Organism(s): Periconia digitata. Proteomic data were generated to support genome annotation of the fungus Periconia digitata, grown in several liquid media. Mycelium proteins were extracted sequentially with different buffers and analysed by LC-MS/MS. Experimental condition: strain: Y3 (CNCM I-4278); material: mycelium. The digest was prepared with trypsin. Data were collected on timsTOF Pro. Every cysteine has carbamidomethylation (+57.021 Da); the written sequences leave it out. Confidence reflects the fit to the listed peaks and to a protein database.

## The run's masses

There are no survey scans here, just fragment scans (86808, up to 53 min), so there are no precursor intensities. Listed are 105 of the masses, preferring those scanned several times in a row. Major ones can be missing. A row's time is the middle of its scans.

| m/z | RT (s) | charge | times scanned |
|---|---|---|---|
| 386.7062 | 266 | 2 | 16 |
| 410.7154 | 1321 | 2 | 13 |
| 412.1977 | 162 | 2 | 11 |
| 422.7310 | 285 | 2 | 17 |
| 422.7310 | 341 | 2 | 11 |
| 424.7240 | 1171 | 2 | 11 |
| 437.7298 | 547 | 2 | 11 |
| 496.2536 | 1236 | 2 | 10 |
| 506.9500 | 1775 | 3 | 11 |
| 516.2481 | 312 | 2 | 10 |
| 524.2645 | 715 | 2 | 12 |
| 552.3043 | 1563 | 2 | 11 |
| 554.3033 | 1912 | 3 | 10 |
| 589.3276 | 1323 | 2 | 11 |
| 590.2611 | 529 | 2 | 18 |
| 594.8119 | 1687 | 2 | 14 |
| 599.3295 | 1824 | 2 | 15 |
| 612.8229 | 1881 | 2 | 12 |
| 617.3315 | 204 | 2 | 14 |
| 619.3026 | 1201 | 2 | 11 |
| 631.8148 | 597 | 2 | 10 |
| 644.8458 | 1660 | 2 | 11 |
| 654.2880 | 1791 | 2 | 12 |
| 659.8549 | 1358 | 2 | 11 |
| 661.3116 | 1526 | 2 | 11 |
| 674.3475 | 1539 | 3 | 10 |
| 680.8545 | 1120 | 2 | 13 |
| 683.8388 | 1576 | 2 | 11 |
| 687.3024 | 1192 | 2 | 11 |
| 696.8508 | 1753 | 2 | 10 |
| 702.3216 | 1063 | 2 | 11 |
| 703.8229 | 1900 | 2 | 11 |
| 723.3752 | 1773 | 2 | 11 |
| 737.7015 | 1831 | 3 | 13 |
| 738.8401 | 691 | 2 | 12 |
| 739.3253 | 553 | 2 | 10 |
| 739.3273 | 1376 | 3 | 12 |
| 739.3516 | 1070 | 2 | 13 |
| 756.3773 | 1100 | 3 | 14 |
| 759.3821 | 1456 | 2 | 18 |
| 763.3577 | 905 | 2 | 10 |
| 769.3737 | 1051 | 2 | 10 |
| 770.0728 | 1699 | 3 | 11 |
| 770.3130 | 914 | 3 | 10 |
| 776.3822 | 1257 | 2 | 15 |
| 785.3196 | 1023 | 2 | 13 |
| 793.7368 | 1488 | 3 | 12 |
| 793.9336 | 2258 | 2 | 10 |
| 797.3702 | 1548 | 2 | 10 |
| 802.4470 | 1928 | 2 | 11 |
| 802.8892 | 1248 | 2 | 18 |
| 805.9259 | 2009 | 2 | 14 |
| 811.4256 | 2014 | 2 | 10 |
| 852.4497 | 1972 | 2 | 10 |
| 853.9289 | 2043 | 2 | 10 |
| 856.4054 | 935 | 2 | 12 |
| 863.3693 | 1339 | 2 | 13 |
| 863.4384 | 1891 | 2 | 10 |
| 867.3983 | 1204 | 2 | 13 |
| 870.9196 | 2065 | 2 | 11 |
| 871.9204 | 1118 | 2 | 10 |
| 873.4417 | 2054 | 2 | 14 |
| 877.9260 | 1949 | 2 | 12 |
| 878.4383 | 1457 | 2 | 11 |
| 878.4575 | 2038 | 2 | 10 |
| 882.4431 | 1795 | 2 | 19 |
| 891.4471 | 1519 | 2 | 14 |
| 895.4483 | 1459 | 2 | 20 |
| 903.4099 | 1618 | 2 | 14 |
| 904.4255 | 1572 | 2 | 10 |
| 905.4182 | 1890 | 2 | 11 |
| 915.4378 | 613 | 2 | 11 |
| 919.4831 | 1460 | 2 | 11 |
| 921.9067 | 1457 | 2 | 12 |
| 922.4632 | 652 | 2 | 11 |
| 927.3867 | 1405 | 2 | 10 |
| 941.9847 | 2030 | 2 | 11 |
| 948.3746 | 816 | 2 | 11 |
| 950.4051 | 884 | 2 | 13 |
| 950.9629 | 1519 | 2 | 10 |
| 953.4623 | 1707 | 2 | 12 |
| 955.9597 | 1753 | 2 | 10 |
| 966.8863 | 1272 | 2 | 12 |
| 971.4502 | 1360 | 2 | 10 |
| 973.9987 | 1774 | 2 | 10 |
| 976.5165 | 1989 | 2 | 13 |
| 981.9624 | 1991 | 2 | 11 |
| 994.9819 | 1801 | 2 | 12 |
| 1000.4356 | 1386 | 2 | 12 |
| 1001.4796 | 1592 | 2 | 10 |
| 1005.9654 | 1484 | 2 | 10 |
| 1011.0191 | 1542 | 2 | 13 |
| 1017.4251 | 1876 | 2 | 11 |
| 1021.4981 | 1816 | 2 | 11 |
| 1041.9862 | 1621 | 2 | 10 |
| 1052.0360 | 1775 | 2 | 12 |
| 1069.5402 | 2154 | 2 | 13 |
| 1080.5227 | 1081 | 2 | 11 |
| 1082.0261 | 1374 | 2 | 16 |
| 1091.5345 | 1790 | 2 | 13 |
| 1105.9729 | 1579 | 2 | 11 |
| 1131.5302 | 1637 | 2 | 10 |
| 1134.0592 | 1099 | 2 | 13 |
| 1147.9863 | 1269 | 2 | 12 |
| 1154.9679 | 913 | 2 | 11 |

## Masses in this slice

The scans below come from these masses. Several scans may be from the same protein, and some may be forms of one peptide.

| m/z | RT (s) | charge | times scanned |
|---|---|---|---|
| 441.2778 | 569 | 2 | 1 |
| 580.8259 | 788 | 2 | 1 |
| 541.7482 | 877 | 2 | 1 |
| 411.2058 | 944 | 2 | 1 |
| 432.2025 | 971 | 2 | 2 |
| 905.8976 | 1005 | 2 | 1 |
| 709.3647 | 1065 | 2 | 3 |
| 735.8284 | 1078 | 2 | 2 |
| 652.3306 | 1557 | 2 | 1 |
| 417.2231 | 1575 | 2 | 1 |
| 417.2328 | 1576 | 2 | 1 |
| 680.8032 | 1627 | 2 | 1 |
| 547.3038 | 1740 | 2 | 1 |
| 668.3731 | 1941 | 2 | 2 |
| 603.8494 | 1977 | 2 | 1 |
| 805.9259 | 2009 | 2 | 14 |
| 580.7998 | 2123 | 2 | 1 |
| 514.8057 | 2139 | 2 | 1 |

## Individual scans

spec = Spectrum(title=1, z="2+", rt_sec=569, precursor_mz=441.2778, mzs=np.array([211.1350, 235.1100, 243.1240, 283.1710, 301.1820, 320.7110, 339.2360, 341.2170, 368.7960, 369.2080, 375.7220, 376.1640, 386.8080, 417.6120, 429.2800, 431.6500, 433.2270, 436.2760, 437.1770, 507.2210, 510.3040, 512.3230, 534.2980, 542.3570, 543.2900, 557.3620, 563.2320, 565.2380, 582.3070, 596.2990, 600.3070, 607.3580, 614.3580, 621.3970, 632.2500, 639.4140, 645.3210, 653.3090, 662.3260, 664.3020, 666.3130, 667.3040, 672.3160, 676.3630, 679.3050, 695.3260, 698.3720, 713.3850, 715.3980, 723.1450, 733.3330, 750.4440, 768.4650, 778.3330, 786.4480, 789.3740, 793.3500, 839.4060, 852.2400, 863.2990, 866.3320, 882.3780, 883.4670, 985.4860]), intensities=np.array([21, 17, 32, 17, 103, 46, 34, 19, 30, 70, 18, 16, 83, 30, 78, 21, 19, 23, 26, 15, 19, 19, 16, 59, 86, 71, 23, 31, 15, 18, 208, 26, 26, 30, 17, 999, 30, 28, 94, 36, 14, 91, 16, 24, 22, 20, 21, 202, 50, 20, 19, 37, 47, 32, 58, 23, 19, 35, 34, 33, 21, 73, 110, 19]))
Best candidate: LEPLKPGK
Match confidence: fairly confident
Other possibilities: n/a
Source protein: CAAX prenyl protease (PDIGIT_LOCUS14915, A0A9W4UT53)
Annotated peaks: 301.1820: y3; 429.2800: y4; 542.3570: y5; 639.4140: y6; 768.4650: y7; 750.4440: y7-H2O; 375.7220: y7-H2O²⁺; 339.2360: PLK internal

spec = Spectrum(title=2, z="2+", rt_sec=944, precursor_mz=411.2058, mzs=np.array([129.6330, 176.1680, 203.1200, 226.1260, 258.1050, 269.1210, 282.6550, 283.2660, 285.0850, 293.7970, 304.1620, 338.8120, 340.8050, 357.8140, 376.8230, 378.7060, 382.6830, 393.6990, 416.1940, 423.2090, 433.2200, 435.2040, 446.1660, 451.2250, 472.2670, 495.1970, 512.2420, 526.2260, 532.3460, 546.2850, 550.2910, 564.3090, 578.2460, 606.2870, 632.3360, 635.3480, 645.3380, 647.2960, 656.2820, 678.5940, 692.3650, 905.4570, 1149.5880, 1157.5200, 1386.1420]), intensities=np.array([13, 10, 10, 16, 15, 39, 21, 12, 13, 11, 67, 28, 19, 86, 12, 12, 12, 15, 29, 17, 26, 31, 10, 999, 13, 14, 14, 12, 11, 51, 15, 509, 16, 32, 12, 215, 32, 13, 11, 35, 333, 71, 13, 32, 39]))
Best candidate: EGALFER
Match confidence: confident
Other possibilities: n/a
Source protein: Protein BIG1 (PDIGIT_LOCUS15195, A0A9W4UUB9)
Annotated peaks: 304.1620: y2; 451.2250: y3; 564.3090: y4; 282.6550: y4²⁺; 635.3480: y5; 692.3650: y6; 258.1050: b3; 647.2960: b6; 433.2200: y3-H2O

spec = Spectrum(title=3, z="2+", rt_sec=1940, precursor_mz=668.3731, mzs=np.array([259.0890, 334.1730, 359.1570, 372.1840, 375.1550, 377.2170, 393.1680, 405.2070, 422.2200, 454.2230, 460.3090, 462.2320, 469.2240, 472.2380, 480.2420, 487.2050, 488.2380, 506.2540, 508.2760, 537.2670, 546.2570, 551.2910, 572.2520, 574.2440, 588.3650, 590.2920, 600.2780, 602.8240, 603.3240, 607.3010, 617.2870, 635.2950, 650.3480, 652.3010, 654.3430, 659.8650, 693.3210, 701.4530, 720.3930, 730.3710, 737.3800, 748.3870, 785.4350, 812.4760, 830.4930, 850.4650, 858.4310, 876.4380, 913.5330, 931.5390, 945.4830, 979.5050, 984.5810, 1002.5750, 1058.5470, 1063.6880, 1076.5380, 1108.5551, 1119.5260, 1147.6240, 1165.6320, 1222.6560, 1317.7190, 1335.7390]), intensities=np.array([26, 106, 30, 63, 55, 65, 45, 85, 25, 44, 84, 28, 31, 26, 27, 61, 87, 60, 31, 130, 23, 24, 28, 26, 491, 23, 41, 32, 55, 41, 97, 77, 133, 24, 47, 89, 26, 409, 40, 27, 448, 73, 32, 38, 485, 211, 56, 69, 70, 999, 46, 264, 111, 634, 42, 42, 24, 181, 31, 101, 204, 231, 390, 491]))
Best candidate: LGYATELGASLIK
Match confidence: confident
Other possibilities: n/a
Source protein: CAAX prenyl protease (PDIGIT_LOCUS14915, A0A9W4UT53)
Annotated peaks: 460.3090: y4; 588.3650: y6; 701.4530: y7; 830.4930: y8; 931.5390: y9; 1002.5750: y10; 1165.6320: y11; 1222.6560: y12; 334.1730: b3; 405.2070: b4; 506.2540: b5; 635.2950: b6; 748.3870: b7; 876.4380: b9; 1076.5380: b11; 812.4760: y8-H2O; 913.5330: y9-H2O; 1147.6240: y11-H2O; 602.8240: y12-H2O²⁺; 603.3240: y12-NH3²⁺; 488.2380: b5-H2O; 617.2870: b6-H2O; 730.3710: b7-H2O; 858.4310: b9-H2O; 1058.5470: b11-H2O; 377.2170: a4; 607.3010: a6; 659.8650: parent-NH3²⁺; 1335.7390: parent
Further peaks fit a co-eluting peptide: DLEELSLGTTMK, charge 2, m/z 668.83; its peaks: 480.2420: y4; 537.2670: y5; 600.2780: b5; 650.3480: y6; 737.3800: y7; 850.4650: y8; 979.5050: y9

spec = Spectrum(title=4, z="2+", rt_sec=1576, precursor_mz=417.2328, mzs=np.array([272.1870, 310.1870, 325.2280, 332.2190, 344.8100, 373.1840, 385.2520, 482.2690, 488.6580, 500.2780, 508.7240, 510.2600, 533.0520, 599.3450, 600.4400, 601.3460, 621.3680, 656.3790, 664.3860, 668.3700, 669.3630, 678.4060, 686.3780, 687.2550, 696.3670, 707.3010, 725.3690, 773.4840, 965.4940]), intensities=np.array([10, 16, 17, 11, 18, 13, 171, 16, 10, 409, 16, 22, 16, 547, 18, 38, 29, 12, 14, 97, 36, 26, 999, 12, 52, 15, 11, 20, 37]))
Best candidate: FSVDLPR
Match confidence: fairly confident
Other possibilities: n/a
Source protein: Copper transport protein (PDIGIT_LOCUS12397, A0A9W4XSP9)
Annotated peaks: 385.2520: y3; 500.2780: y4; 599.3450: y5; 686.3780: y6; 482.2690: y4-H2O; 668.3700: y6-H2O; 669.3630: y6-NH3

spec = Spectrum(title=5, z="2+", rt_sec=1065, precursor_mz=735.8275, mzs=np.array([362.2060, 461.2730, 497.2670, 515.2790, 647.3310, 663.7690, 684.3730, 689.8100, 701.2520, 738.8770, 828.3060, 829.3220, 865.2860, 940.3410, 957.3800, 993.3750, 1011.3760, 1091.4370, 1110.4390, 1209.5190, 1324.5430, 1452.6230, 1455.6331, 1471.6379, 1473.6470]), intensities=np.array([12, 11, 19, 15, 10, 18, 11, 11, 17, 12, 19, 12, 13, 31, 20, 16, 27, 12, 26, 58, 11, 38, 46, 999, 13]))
Best candidate: YVVVADQQPVGDK and an iron(III) ion in place of three protons (+52.911 Da), position not fixed by the fragments
Match confidence: tentative
Other possibilities: n/a
Source protein: Copper transport protein (PDIGIT_LOCUS12397, A0A9W4XSP9), if the peptide is right
Annotated peaks: 515.2790: y5; 362.2060: b3; 461.2730: b4; 828.3060: b7; 1209.5190: b11; 1324.5430: b12; 497.2670: y5-H2O; 1091.4370: y10-H2O

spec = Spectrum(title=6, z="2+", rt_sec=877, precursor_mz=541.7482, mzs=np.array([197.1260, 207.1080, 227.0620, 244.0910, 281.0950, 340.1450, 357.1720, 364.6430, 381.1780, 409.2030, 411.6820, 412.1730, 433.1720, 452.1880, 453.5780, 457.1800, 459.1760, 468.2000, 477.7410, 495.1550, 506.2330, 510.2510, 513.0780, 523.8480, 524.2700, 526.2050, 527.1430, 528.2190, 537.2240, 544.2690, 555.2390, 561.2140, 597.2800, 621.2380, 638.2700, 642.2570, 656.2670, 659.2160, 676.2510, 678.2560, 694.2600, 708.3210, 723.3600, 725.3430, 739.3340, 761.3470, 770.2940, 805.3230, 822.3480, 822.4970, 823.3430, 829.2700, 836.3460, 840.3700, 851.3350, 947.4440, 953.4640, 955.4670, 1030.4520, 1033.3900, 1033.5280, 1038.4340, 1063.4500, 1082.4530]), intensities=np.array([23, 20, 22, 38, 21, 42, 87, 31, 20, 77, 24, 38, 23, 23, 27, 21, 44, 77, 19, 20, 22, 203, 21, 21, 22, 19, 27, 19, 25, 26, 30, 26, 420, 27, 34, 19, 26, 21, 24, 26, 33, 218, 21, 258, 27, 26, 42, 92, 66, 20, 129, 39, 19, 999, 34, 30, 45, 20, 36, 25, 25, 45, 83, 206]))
Best candidate: EIDQSTFDK
Match confidence: confident
Other possibilities: n/a
Source protein: CAAX prenyl protease (PDIGIT_LOCUS14915, A0A9W4UT53)
Annotated peaks: 409.2030: y3; 510.2510: y4; 597.2800: y5; 725.3430: y6; 840.3700: y7; 953.4640: y8; 708.3210: y6-NH3; 822.3480: y7-H2O; 823.3430: y7-NH3; 411.6820: y7-H2O²⁺; 412.1730: y7-NH3²⁺; 340.1450: b3-H2O; 468.2000: b4-H2O; 555.2390: b5-H2O; 244.0910: DQ internal; 357.1720: IDQ internal

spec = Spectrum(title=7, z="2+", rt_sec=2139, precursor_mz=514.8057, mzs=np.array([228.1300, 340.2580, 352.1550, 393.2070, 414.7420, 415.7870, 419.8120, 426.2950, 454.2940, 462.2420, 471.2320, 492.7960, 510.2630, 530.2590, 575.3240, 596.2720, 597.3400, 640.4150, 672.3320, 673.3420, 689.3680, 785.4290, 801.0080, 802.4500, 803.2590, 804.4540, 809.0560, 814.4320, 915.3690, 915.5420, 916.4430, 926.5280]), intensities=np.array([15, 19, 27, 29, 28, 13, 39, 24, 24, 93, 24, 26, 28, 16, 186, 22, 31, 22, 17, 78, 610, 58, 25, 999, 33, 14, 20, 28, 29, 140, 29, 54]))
Best candidate: LLLNIWTR
Match confidence: fairly confident
Other possibilities: n/a
Source protein: CAAX prenyl protease (PDIGIT_LOCUS14915, A0A9W4UT53)
Annotated peaks: 462.2420: y3; 575.3240: y4; 689.3680: y5; 802.4500: y6; 915.5420: y7; 340.2580: b3; 454.2940: b4; 672.3320: y5-NH3; 785.4290: y6-NH3; 228.1300: LN internal

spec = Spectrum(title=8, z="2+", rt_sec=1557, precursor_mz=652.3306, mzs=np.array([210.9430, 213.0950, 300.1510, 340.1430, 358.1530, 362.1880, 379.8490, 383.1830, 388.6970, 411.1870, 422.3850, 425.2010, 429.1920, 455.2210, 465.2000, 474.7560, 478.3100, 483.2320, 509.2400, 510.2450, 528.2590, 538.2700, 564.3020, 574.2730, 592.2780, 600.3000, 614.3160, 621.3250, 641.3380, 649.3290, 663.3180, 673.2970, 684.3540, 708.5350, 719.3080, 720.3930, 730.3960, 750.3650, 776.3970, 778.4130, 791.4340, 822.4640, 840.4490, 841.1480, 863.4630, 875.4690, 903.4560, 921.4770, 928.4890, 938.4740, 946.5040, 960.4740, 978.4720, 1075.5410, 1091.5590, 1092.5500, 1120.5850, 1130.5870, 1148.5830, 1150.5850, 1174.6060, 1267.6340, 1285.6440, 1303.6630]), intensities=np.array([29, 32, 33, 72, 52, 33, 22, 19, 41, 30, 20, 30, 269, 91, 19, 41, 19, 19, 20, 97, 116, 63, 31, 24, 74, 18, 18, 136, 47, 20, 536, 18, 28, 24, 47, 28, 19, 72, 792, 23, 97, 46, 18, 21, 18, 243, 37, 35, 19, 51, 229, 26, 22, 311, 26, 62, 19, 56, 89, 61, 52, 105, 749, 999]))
Best candidate: EVEAVLAHELGH
Match confidence: confident
Other possibilities: n/a
Source protein: CAAX prenyl protease (PDIGIT_LOCUS14915, A0A9W4UT53)
Annotated peaks: 213.0950: y2; 455.2210: y4; 592.2780: y5; 663.3180: y6; 776.3970: y7; 388.6970: y7²⁺; 875.4690: y8; 946.5040: y9; 1075.5410: y10; 538.2700: y10²⁺; 1174.6060: y11; 358.1530: b3; 429.1920: b4; 528.2590: b5; 641.3380: b6; 978.4720: b9; 1091.5590: b10; 1148.5830: b11; 574.2730: y5-H2O; 928.4890: y9-H2O; 340.1430: b3-H2O; 411.1870: b4-H2O; 510.2450: b5-H2O; 960.4740: b9-H2O; 1130.5870: b11-H2O; 1120.5850: a11; 300.1510: VEA internal

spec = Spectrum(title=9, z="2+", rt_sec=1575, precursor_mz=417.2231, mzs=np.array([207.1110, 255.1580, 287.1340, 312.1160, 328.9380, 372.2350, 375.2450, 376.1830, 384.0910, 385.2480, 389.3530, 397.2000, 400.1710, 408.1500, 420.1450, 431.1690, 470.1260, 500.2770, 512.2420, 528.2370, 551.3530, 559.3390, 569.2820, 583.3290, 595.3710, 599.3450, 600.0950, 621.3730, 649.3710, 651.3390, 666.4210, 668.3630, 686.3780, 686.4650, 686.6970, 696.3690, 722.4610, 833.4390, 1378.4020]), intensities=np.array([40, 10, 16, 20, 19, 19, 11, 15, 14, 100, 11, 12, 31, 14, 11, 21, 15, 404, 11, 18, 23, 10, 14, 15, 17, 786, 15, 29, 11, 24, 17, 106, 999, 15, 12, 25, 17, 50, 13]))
Same precursor as scan 4 and at about the same time. Shared peaks include scan 4's y4, y5 and y6.
Best candidate: FSVDLPR
Match confidence: fairly confident
Other possibilities: n/a
Source protein: Copper transport protein (PDIGIT_LOCUS12397, A0A9W4XSP9)
Annotated peaks: 500.2770: y4; 599.3450: y5; 686.3780: y6; 668.3630: y6-H2O; 207.1110: a2

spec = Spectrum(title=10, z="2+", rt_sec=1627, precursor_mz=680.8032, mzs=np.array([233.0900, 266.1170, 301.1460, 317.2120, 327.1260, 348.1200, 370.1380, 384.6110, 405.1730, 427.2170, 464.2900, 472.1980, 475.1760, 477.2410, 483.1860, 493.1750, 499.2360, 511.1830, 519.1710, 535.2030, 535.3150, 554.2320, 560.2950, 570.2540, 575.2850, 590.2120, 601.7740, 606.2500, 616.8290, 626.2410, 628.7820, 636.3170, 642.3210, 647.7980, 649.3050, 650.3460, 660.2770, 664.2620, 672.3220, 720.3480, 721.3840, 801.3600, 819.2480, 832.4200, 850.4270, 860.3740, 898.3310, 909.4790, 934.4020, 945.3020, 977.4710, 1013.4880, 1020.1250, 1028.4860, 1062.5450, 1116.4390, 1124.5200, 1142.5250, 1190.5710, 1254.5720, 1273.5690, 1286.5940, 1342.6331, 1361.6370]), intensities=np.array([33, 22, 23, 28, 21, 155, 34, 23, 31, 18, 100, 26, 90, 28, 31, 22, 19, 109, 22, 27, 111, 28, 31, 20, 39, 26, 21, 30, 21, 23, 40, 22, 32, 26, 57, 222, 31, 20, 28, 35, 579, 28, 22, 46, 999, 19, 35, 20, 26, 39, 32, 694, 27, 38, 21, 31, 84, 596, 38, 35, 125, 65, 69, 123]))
Best candidate: SMEYEADAFAVK
Match confidence: confident
Other possibilities: n/a
Source protein: CAAX prenyl protease (PDIGIT_LOCUS14915, A0A9W4UT53)
Annotated peaks: 535.3150: y5; 650.3460: y6; 721.3840: y7; 850.4270: y8; 1013.4880: y9; 1142.5250: y10; 1273.5690: y11; 348.1200: b3; 511.1830: b4; 832.4200: y8-H2O; 1124.5200: y10-H2O; 493.1750: b4-H2O; 483.1860: a4; 405.1730: ADAF internal

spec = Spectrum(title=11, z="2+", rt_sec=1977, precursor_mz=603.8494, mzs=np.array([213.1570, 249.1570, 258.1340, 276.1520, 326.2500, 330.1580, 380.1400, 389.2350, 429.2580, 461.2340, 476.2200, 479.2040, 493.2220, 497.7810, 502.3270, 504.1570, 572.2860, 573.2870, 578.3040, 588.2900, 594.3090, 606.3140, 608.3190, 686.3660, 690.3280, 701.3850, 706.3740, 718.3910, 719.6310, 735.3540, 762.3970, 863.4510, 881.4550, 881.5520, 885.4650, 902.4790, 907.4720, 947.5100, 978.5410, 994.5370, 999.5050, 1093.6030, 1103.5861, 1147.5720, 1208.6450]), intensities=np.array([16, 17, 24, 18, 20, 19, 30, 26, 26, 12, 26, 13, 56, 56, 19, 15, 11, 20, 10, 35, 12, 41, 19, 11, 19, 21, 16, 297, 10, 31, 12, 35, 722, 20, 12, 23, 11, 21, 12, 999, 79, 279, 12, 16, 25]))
Best candidate: IVIYDTLLEK
Match confidence: confident
Other possibilities: n/a
Source protein: CAAX prenyl protease (PDIGIT_LOCUS14915, A0A9W4UT53)
Annotated peaks: 276.1520: y2; 389.2350: y3; 502.3270: y4; 718.3910: y6; 881.4550: y7; 994.5370: y8; 497.7810: y8²⁺; 1093.6030: y9; 213.1570: b2; 863.4510: y7-H2O; 380.1400: YDT internal; 493.2220: IYDT internal

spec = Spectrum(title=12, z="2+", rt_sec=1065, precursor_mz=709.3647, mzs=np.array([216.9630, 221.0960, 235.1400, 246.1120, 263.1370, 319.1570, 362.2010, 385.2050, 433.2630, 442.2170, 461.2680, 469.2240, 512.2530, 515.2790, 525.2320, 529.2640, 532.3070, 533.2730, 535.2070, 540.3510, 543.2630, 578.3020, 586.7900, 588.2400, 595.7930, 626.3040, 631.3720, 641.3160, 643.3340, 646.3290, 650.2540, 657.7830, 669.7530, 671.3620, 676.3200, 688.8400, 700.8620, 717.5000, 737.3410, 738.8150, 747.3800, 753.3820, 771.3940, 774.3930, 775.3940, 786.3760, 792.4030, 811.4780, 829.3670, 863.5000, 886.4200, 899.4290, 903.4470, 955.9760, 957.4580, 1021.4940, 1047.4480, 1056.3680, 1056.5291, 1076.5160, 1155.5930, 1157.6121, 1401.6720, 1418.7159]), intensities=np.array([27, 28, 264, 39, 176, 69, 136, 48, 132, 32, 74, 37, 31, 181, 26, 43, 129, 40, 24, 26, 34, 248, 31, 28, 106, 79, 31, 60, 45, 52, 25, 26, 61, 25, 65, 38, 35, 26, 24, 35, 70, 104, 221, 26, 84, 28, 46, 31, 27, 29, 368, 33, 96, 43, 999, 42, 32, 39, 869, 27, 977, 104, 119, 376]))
Best candidate: YVVVADQQPVGDK
Match confidence: confident
Other possibilities: n/a
Source protein: Copper transport protein (PDIGIT_LOCUS12397, A0A9W4XSP9)
Annotated peaks: 319.1570: y3; 515.2790: y5; 643.3340: y6; 771.3940: y7; 886.4200: y8; 957.4580: y9; 1056.5291: y10; 1155.5930: y11; 578.3020: y11²⁺; 263.1370: b2; 362.2010: b3; 461.2680: b4; 532.3070: b5; 775.3940: b7; 903.4470: b8; 626.3040: y6-NH3; 753.3820: y7-H2O; 235.1400: a2; 700.8620: parent-NH3²⁺; 385.2050: VVAD internal

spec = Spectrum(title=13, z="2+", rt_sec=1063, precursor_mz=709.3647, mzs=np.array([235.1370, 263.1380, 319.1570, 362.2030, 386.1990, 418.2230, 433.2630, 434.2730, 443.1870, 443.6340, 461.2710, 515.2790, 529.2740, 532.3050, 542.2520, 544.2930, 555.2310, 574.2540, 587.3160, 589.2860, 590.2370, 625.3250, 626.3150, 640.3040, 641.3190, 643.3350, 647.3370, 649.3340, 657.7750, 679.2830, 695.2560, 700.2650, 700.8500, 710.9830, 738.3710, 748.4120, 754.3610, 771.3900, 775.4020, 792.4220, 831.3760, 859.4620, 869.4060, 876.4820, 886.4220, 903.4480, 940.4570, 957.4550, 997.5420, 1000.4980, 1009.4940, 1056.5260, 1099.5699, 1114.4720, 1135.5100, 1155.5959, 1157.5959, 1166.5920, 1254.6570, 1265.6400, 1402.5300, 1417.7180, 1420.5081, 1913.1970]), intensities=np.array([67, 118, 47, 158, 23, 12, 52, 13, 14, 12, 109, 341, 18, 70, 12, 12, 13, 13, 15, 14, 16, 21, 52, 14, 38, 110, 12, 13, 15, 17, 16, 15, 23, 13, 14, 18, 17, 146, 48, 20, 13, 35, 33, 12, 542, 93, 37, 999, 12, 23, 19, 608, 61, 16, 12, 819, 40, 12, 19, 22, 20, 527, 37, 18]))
The same precursor as scan 12 and at about the same time. The peaks in common include scan 12's y3, y5, y6, y7, y8, y9, y10 and y11.
Best candidate: YVVVADQQPVGDK
Match confidence: confident
Other possibilities: n/a
Source protein: Copper transport protein (PDIGIT_LOCUS12397, A0A9W4XSP9)
Annotated peaks: 319.1570: y3; 418.2230: y4; 515.2790: y5; 643.3350: y6; 771.3900: y7; 386.1990: y7²⁺; 886.4220: y8; 957.4550: y9; 1056.5260: y10; 1155.5959: y11; 1254.6570: y12; 263.1380: b2; 362.2030: b3; 461.2710: b4; 532.3050: b5; 647.3370: b6; 775.4020: b7; 903.4480: b8; 1000.4980: b9; 1099.5699: b10; 625.3250: y6-H2O; 626.3150: y6-NH3; 754.3610: y7-NH3; 869.4060: y8-NH3; 700.8500: parent-NH3²⁺; 1417.7180: parent; 443.1870: ADQQ internal

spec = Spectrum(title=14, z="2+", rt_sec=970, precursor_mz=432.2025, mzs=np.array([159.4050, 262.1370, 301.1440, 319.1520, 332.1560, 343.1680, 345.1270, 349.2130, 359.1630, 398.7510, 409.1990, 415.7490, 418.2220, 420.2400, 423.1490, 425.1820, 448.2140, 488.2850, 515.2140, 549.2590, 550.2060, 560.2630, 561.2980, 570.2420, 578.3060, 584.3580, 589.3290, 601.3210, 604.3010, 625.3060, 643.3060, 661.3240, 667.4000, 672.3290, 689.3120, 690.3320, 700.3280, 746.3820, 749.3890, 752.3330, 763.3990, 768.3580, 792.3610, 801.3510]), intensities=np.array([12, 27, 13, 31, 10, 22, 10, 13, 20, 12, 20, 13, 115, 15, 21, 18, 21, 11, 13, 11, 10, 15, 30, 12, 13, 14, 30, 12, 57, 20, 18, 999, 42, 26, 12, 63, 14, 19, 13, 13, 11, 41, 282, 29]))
Best candidate: AMGWVGDK
Match confidence: confident
Other possibilities: n/a
Source protein: CAAX prenyl protease (PDIGIT_LOCUS14915, A0A9W4UT53)
Annotated peaks: 262.1370: y2; 418.2220: y4; 604.3010: y5; 661.3240: y6; 792.3610: y7; 301.1440: y3-H2O; 643.3060: y6-H2O

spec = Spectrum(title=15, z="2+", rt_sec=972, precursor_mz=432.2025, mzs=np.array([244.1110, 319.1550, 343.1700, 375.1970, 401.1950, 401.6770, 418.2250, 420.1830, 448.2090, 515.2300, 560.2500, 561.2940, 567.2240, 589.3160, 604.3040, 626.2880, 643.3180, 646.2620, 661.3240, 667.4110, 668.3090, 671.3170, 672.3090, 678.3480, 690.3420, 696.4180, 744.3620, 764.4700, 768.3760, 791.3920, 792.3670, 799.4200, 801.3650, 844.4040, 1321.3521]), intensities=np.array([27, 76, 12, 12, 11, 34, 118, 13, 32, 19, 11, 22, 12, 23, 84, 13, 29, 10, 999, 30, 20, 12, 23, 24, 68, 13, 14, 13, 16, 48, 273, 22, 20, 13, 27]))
Same precursor as scan 14 and at about the same time. The peaks in common include that scan's y4, y5, y6 and y7.
Best candidate: AMGWVGDK
Match confidence: confident
Other possibilities: n/a
Source protein: CAAX prenyl protease (PDIGIT_LOCUS14915, A0A9W4UT53)
Annotated peaks: 319.1550: y3; 418.2250: y4; 604.3040: y5; 661.3240: y6; 792.3670: y7; 401.1950: y4-NH3; 643.3180: y6-H2O

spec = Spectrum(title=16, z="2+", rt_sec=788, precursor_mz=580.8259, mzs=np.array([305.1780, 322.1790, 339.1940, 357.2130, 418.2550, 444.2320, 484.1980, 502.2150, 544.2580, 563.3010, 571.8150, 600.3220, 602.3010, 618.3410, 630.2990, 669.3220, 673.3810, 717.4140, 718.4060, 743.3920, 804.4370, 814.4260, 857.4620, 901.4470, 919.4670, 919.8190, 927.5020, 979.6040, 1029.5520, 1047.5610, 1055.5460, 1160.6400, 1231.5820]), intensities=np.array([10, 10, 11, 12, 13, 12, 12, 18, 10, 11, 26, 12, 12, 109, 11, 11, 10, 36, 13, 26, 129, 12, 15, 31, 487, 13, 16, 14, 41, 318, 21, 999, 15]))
Best candidate: LKDSVEALASK
Match confidence: confident
Other possibilities: n/a
Source protein: CAAX prenyl protease (PDIGIT_LOCUS14915, A0A9W4UT53)
Annotated peaks: 305.1780: y3; 418.2550: y4; 618.3410: y6; 717.4140: y7; 804.4370: y8; 919.4670: y9; 1047.5610: y10; 357.2130: b3; 743.3920: b7; 927.5020: b9; 600.3220: y6-H2O; 901.4470: y9-H2O; 1029.5520: y10-H2O; 339.1940: b3-H2O; 571.8150: parent-H2O²⁺; 1160.6400: parent

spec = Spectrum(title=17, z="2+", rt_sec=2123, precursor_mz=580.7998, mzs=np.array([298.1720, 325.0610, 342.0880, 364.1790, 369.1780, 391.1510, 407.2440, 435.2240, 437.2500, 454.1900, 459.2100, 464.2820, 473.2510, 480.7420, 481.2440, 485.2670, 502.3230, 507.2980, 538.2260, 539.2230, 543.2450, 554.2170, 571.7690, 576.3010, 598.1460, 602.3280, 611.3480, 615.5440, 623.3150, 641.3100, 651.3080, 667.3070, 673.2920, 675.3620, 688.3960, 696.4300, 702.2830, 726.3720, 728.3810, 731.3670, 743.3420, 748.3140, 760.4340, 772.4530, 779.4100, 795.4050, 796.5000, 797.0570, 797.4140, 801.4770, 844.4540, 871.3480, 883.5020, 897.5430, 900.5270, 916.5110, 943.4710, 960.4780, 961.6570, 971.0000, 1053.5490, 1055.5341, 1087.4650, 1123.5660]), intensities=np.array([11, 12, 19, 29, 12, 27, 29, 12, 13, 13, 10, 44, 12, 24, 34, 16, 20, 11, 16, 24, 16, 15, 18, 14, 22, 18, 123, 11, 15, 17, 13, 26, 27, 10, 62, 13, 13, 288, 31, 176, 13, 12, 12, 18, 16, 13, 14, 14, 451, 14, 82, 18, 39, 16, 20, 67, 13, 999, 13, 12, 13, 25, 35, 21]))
Best candidate: SLYADFGFIK
Match confidence: confident
Other possibilities: n/a
Source protein: CAAX prenyl protease (PDIGIT_LOCUS14915, A0A9W4UT53)
Annotated peaks: 464.2820: y4; 611.3480: y5; 726.3720: y6; 797.4140: y7; 960.4780: y8; 480.7420: y8²⁺; 364.1790: b3; 435.2240: b4; 779.4100: y7-H2O; 943.4710: y8-NH3; 1055.5341: y9-H2O
Further peaks fit a co-eluting peptide: NEDLWEIIK, charge 2, m/z 580.30; its peaks: 502.3230: y4; 688.3960: y5; 801.4770: y6; 916.5110: y7

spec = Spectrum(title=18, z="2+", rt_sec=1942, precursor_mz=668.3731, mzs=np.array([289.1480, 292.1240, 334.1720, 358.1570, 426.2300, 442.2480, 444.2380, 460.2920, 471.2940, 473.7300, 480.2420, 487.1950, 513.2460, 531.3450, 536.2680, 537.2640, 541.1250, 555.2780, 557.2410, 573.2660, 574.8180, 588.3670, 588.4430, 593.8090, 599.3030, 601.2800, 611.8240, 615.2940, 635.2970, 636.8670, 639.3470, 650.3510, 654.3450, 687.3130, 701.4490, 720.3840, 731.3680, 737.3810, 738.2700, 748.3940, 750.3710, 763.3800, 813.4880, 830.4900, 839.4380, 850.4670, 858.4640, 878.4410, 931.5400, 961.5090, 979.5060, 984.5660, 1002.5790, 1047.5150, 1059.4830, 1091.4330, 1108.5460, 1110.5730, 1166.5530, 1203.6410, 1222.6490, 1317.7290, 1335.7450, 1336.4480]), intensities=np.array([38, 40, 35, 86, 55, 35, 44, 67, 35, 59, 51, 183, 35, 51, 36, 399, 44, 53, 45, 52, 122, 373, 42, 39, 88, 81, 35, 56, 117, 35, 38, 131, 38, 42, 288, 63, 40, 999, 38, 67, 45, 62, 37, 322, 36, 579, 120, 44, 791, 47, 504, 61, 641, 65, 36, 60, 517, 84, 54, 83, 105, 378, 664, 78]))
Same precursor as scan 3 and at about the same time. Recurring here: that scan's b3, b6, y6, y7, y8, y9, y10 and y12.
Best candidate: LGYATELGASLIK
Match confidence: confident
Other possibilities: n/a
Source protein: CAAX prenyl protease (PDIGIT_LOCUS14915, A0A9W4UT53)
Annotated peaks: 531.3450: y5; 588.3670: y6; 701.4490: y7; 830.4900: y8; 931.5400: y9; 1002.5790: y10; 1222.6490: y12; 611.8240: y12²⁺; 334.1720: b3; 635.2970: b6; 984.5660: y10-H2O; 1335.7450: parent; 292.1240: GYA internal
Further peaks fit a co-eluting peptide: DLEELSLGTTMK, charge 2, m/z 668.83; its peaks: 358.1570: b3; 480.2420: y4; 487.1950: b4; 537.2640: y5; 650.3510: y6; 687.3130: b6; 737.3810: y7; 850.4670: y8; 979.5060: y9; 1108.5460: y10

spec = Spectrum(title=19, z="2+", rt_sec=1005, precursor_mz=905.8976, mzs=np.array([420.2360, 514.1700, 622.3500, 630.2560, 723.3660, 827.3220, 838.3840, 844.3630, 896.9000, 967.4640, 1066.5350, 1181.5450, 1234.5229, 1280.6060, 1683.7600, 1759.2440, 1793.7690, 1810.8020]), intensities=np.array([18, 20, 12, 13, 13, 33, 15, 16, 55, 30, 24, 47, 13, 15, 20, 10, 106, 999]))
Best candidate: QNCGAVDVEDTTTSVSK
Match confidence: fairly confident
Other possibilities: n/a
Source protein: Protein BIG1 (PDIGIT_LOCUS15195, A0A9W4UUB9)
Annotated peaks: 622.3500: y6; 967.4640: y9; 1066.5350: y10; 1181.5450: y11; 1280.6060: y12; 630.2560: b6; 844.3630: b8; 514.1700: b5-NH3; 827.3220: b8-NH3; 896.9000: parent-H2O²⁺

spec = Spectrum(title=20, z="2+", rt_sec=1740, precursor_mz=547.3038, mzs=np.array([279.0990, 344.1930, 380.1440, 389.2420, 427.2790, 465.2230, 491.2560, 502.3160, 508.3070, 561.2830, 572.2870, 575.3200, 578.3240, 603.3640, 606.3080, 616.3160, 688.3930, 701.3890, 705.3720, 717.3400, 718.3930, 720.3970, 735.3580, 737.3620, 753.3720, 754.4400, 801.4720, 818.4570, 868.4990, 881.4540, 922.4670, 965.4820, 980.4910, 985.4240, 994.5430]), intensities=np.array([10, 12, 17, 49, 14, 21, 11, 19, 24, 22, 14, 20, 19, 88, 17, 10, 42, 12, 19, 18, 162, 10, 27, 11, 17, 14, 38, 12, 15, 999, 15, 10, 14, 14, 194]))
Relative to scan 11, this peptide measures about 113.09 Da lighter. The peaks in common include that scan's y3, y4, y6, y7 and y8.
Best candidate: VIYDTLLEK
Match confidence: confident
Other possibilities: n/a
Source protein: CAAX prenyl protease (PDIGIT_LOCUS14915, A0A9W4UT53)
Annotated peaks: 389.2420: y3; 502.3160: y4; 603.3640: y5; 718.3930: y6; 881.4540: y7; 994.5430: y8; 491.2560: b4; 705.3720: b6; 818.4570: b7; 380.1440: YDT internal

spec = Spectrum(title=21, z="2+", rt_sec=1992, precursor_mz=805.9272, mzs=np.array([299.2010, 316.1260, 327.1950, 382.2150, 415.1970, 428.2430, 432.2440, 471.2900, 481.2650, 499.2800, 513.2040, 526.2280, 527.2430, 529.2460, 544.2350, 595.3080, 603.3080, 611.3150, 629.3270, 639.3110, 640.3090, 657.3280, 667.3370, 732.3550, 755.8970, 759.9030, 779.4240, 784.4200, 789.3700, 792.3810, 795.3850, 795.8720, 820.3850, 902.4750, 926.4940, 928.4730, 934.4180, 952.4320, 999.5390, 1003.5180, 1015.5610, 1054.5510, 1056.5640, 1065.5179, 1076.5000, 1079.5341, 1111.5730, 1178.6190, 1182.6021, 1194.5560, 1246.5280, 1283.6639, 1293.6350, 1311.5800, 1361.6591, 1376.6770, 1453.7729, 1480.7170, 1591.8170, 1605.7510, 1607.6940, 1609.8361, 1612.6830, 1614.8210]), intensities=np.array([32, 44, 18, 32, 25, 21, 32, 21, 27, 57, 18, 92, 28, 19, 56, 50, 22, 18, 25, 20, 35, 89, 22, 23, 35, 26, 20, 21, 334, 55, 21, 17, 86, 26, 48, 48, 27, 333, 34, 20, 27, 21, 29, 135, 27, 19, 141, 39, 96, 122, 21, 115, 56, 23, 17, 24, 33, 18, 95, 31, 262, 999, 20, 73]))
Best candidate: unassigned
A peptide near this m/z would explain some peaks: EWVELYGEDEALR, charge 2, m/z 804.87; its peaks: 415.1970: b3; 603.3080: y5; 657.3280: b5; 732.3550: y6; 789.3700: y7; 820.3850: b6; 952.4320: y8; 1065.5179: y9; 1194.5560: y10; 1293.6350: y11

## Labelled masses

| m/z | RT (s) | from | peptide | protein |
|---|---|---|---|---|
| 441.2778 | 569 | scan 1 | LEPLKPGK | CAAX prenyl protease (A0A9W4UT53) |
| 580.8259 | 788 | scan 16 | LKDSVEALASK | CAAX prenyl protease (A0A9W4UT53) |
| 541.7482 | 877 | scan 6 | EIDQSTFDK | CAAX prenyl protease (A0A9W4UT53) |
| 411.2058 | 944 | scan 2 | EGALFER | Protein BIG1 (A0A9W4UUB9) |
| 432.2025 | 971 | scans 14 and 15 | AMGWVGDK | CAAX prenyl protease (A0A9W4UT53) |
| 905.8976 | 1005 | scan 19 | QNCGAVDVEDTTTSVSK | Protein BIG1 (A0A9W4UUB9) |
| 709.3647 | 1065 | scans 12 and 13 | YVVVADQQPVGDK | Copper transport protein (A0A9W4XSP9) |
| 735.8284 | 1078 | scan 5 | YVVVADQQPVGDK and an iron(III) ion in place of three protons (+52.911 Da), position not fixed by the fragments (only a guess) | Copper transport protein (A0A9W4XSP9), if the peptide is right |
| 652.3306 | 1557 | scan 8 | EVEAVLAHELGH | CAAX prenyl protease (A0A9W4UT53) |
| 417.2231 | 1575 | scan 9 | FSVDLPR | Copper transport protein (A0A9W4XSP9) |
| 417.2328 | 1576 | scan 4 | FSVDLPR | Copper transport protein (A0A9W4XSP9) |
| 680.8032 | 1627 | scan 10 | SMEYEADAFAVK | CAAX prenyl protease (A0A9W4UT53) |
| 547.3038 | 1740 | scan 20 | VIYDTLLEK | CAAX prenyl protease (A0A9W4UT53) |
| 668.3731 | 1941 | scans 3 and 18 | LGYATELGASLIK | CAAX prenyl protease (A0A9W4UT53) |
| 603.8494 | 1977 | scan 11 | IVIYDTLLEK | CAAX prenyl protease (A0A9W4UT53) |
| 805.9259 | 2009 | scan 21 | unknown | - |
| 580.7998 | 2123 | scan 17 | SLYADFGFIK | CAAX prenyl protease (A0A9W4UT53) |
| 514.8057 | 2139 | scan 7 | LLLNIWTR | CAAX prenyl protease (A0A9W4UT53) |

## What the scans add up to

- Scans 1, 3, 6, 7, 8, 10, 11, 14, 15, 16, 17, 18 and 20: 11 peptides of CAAX prenyl protease (PDIGIT_LOCUS14915, A0A9W4UT53). These scans cover residues 97-105, 266-284, 319-328, 333-344, 376-385, 409-441 and 472-479 of its 500 residues.
- Scans 2 and 19: 2 peptides of Protein BIG1 (PDIGIT_LOCUS15195, A0A9W4UUB9). These scans cover residues 133-149 and 243-249 of its 299 residues.
- Scans 4, 9, 12 and 13: 2 peptides of Copper transport protein (PDIGIT_LOCUS12397, A0A9W4XSP9). These scans cover residues 61-73 and 109-115 of its 165 residues. Scan 5 may belong here too.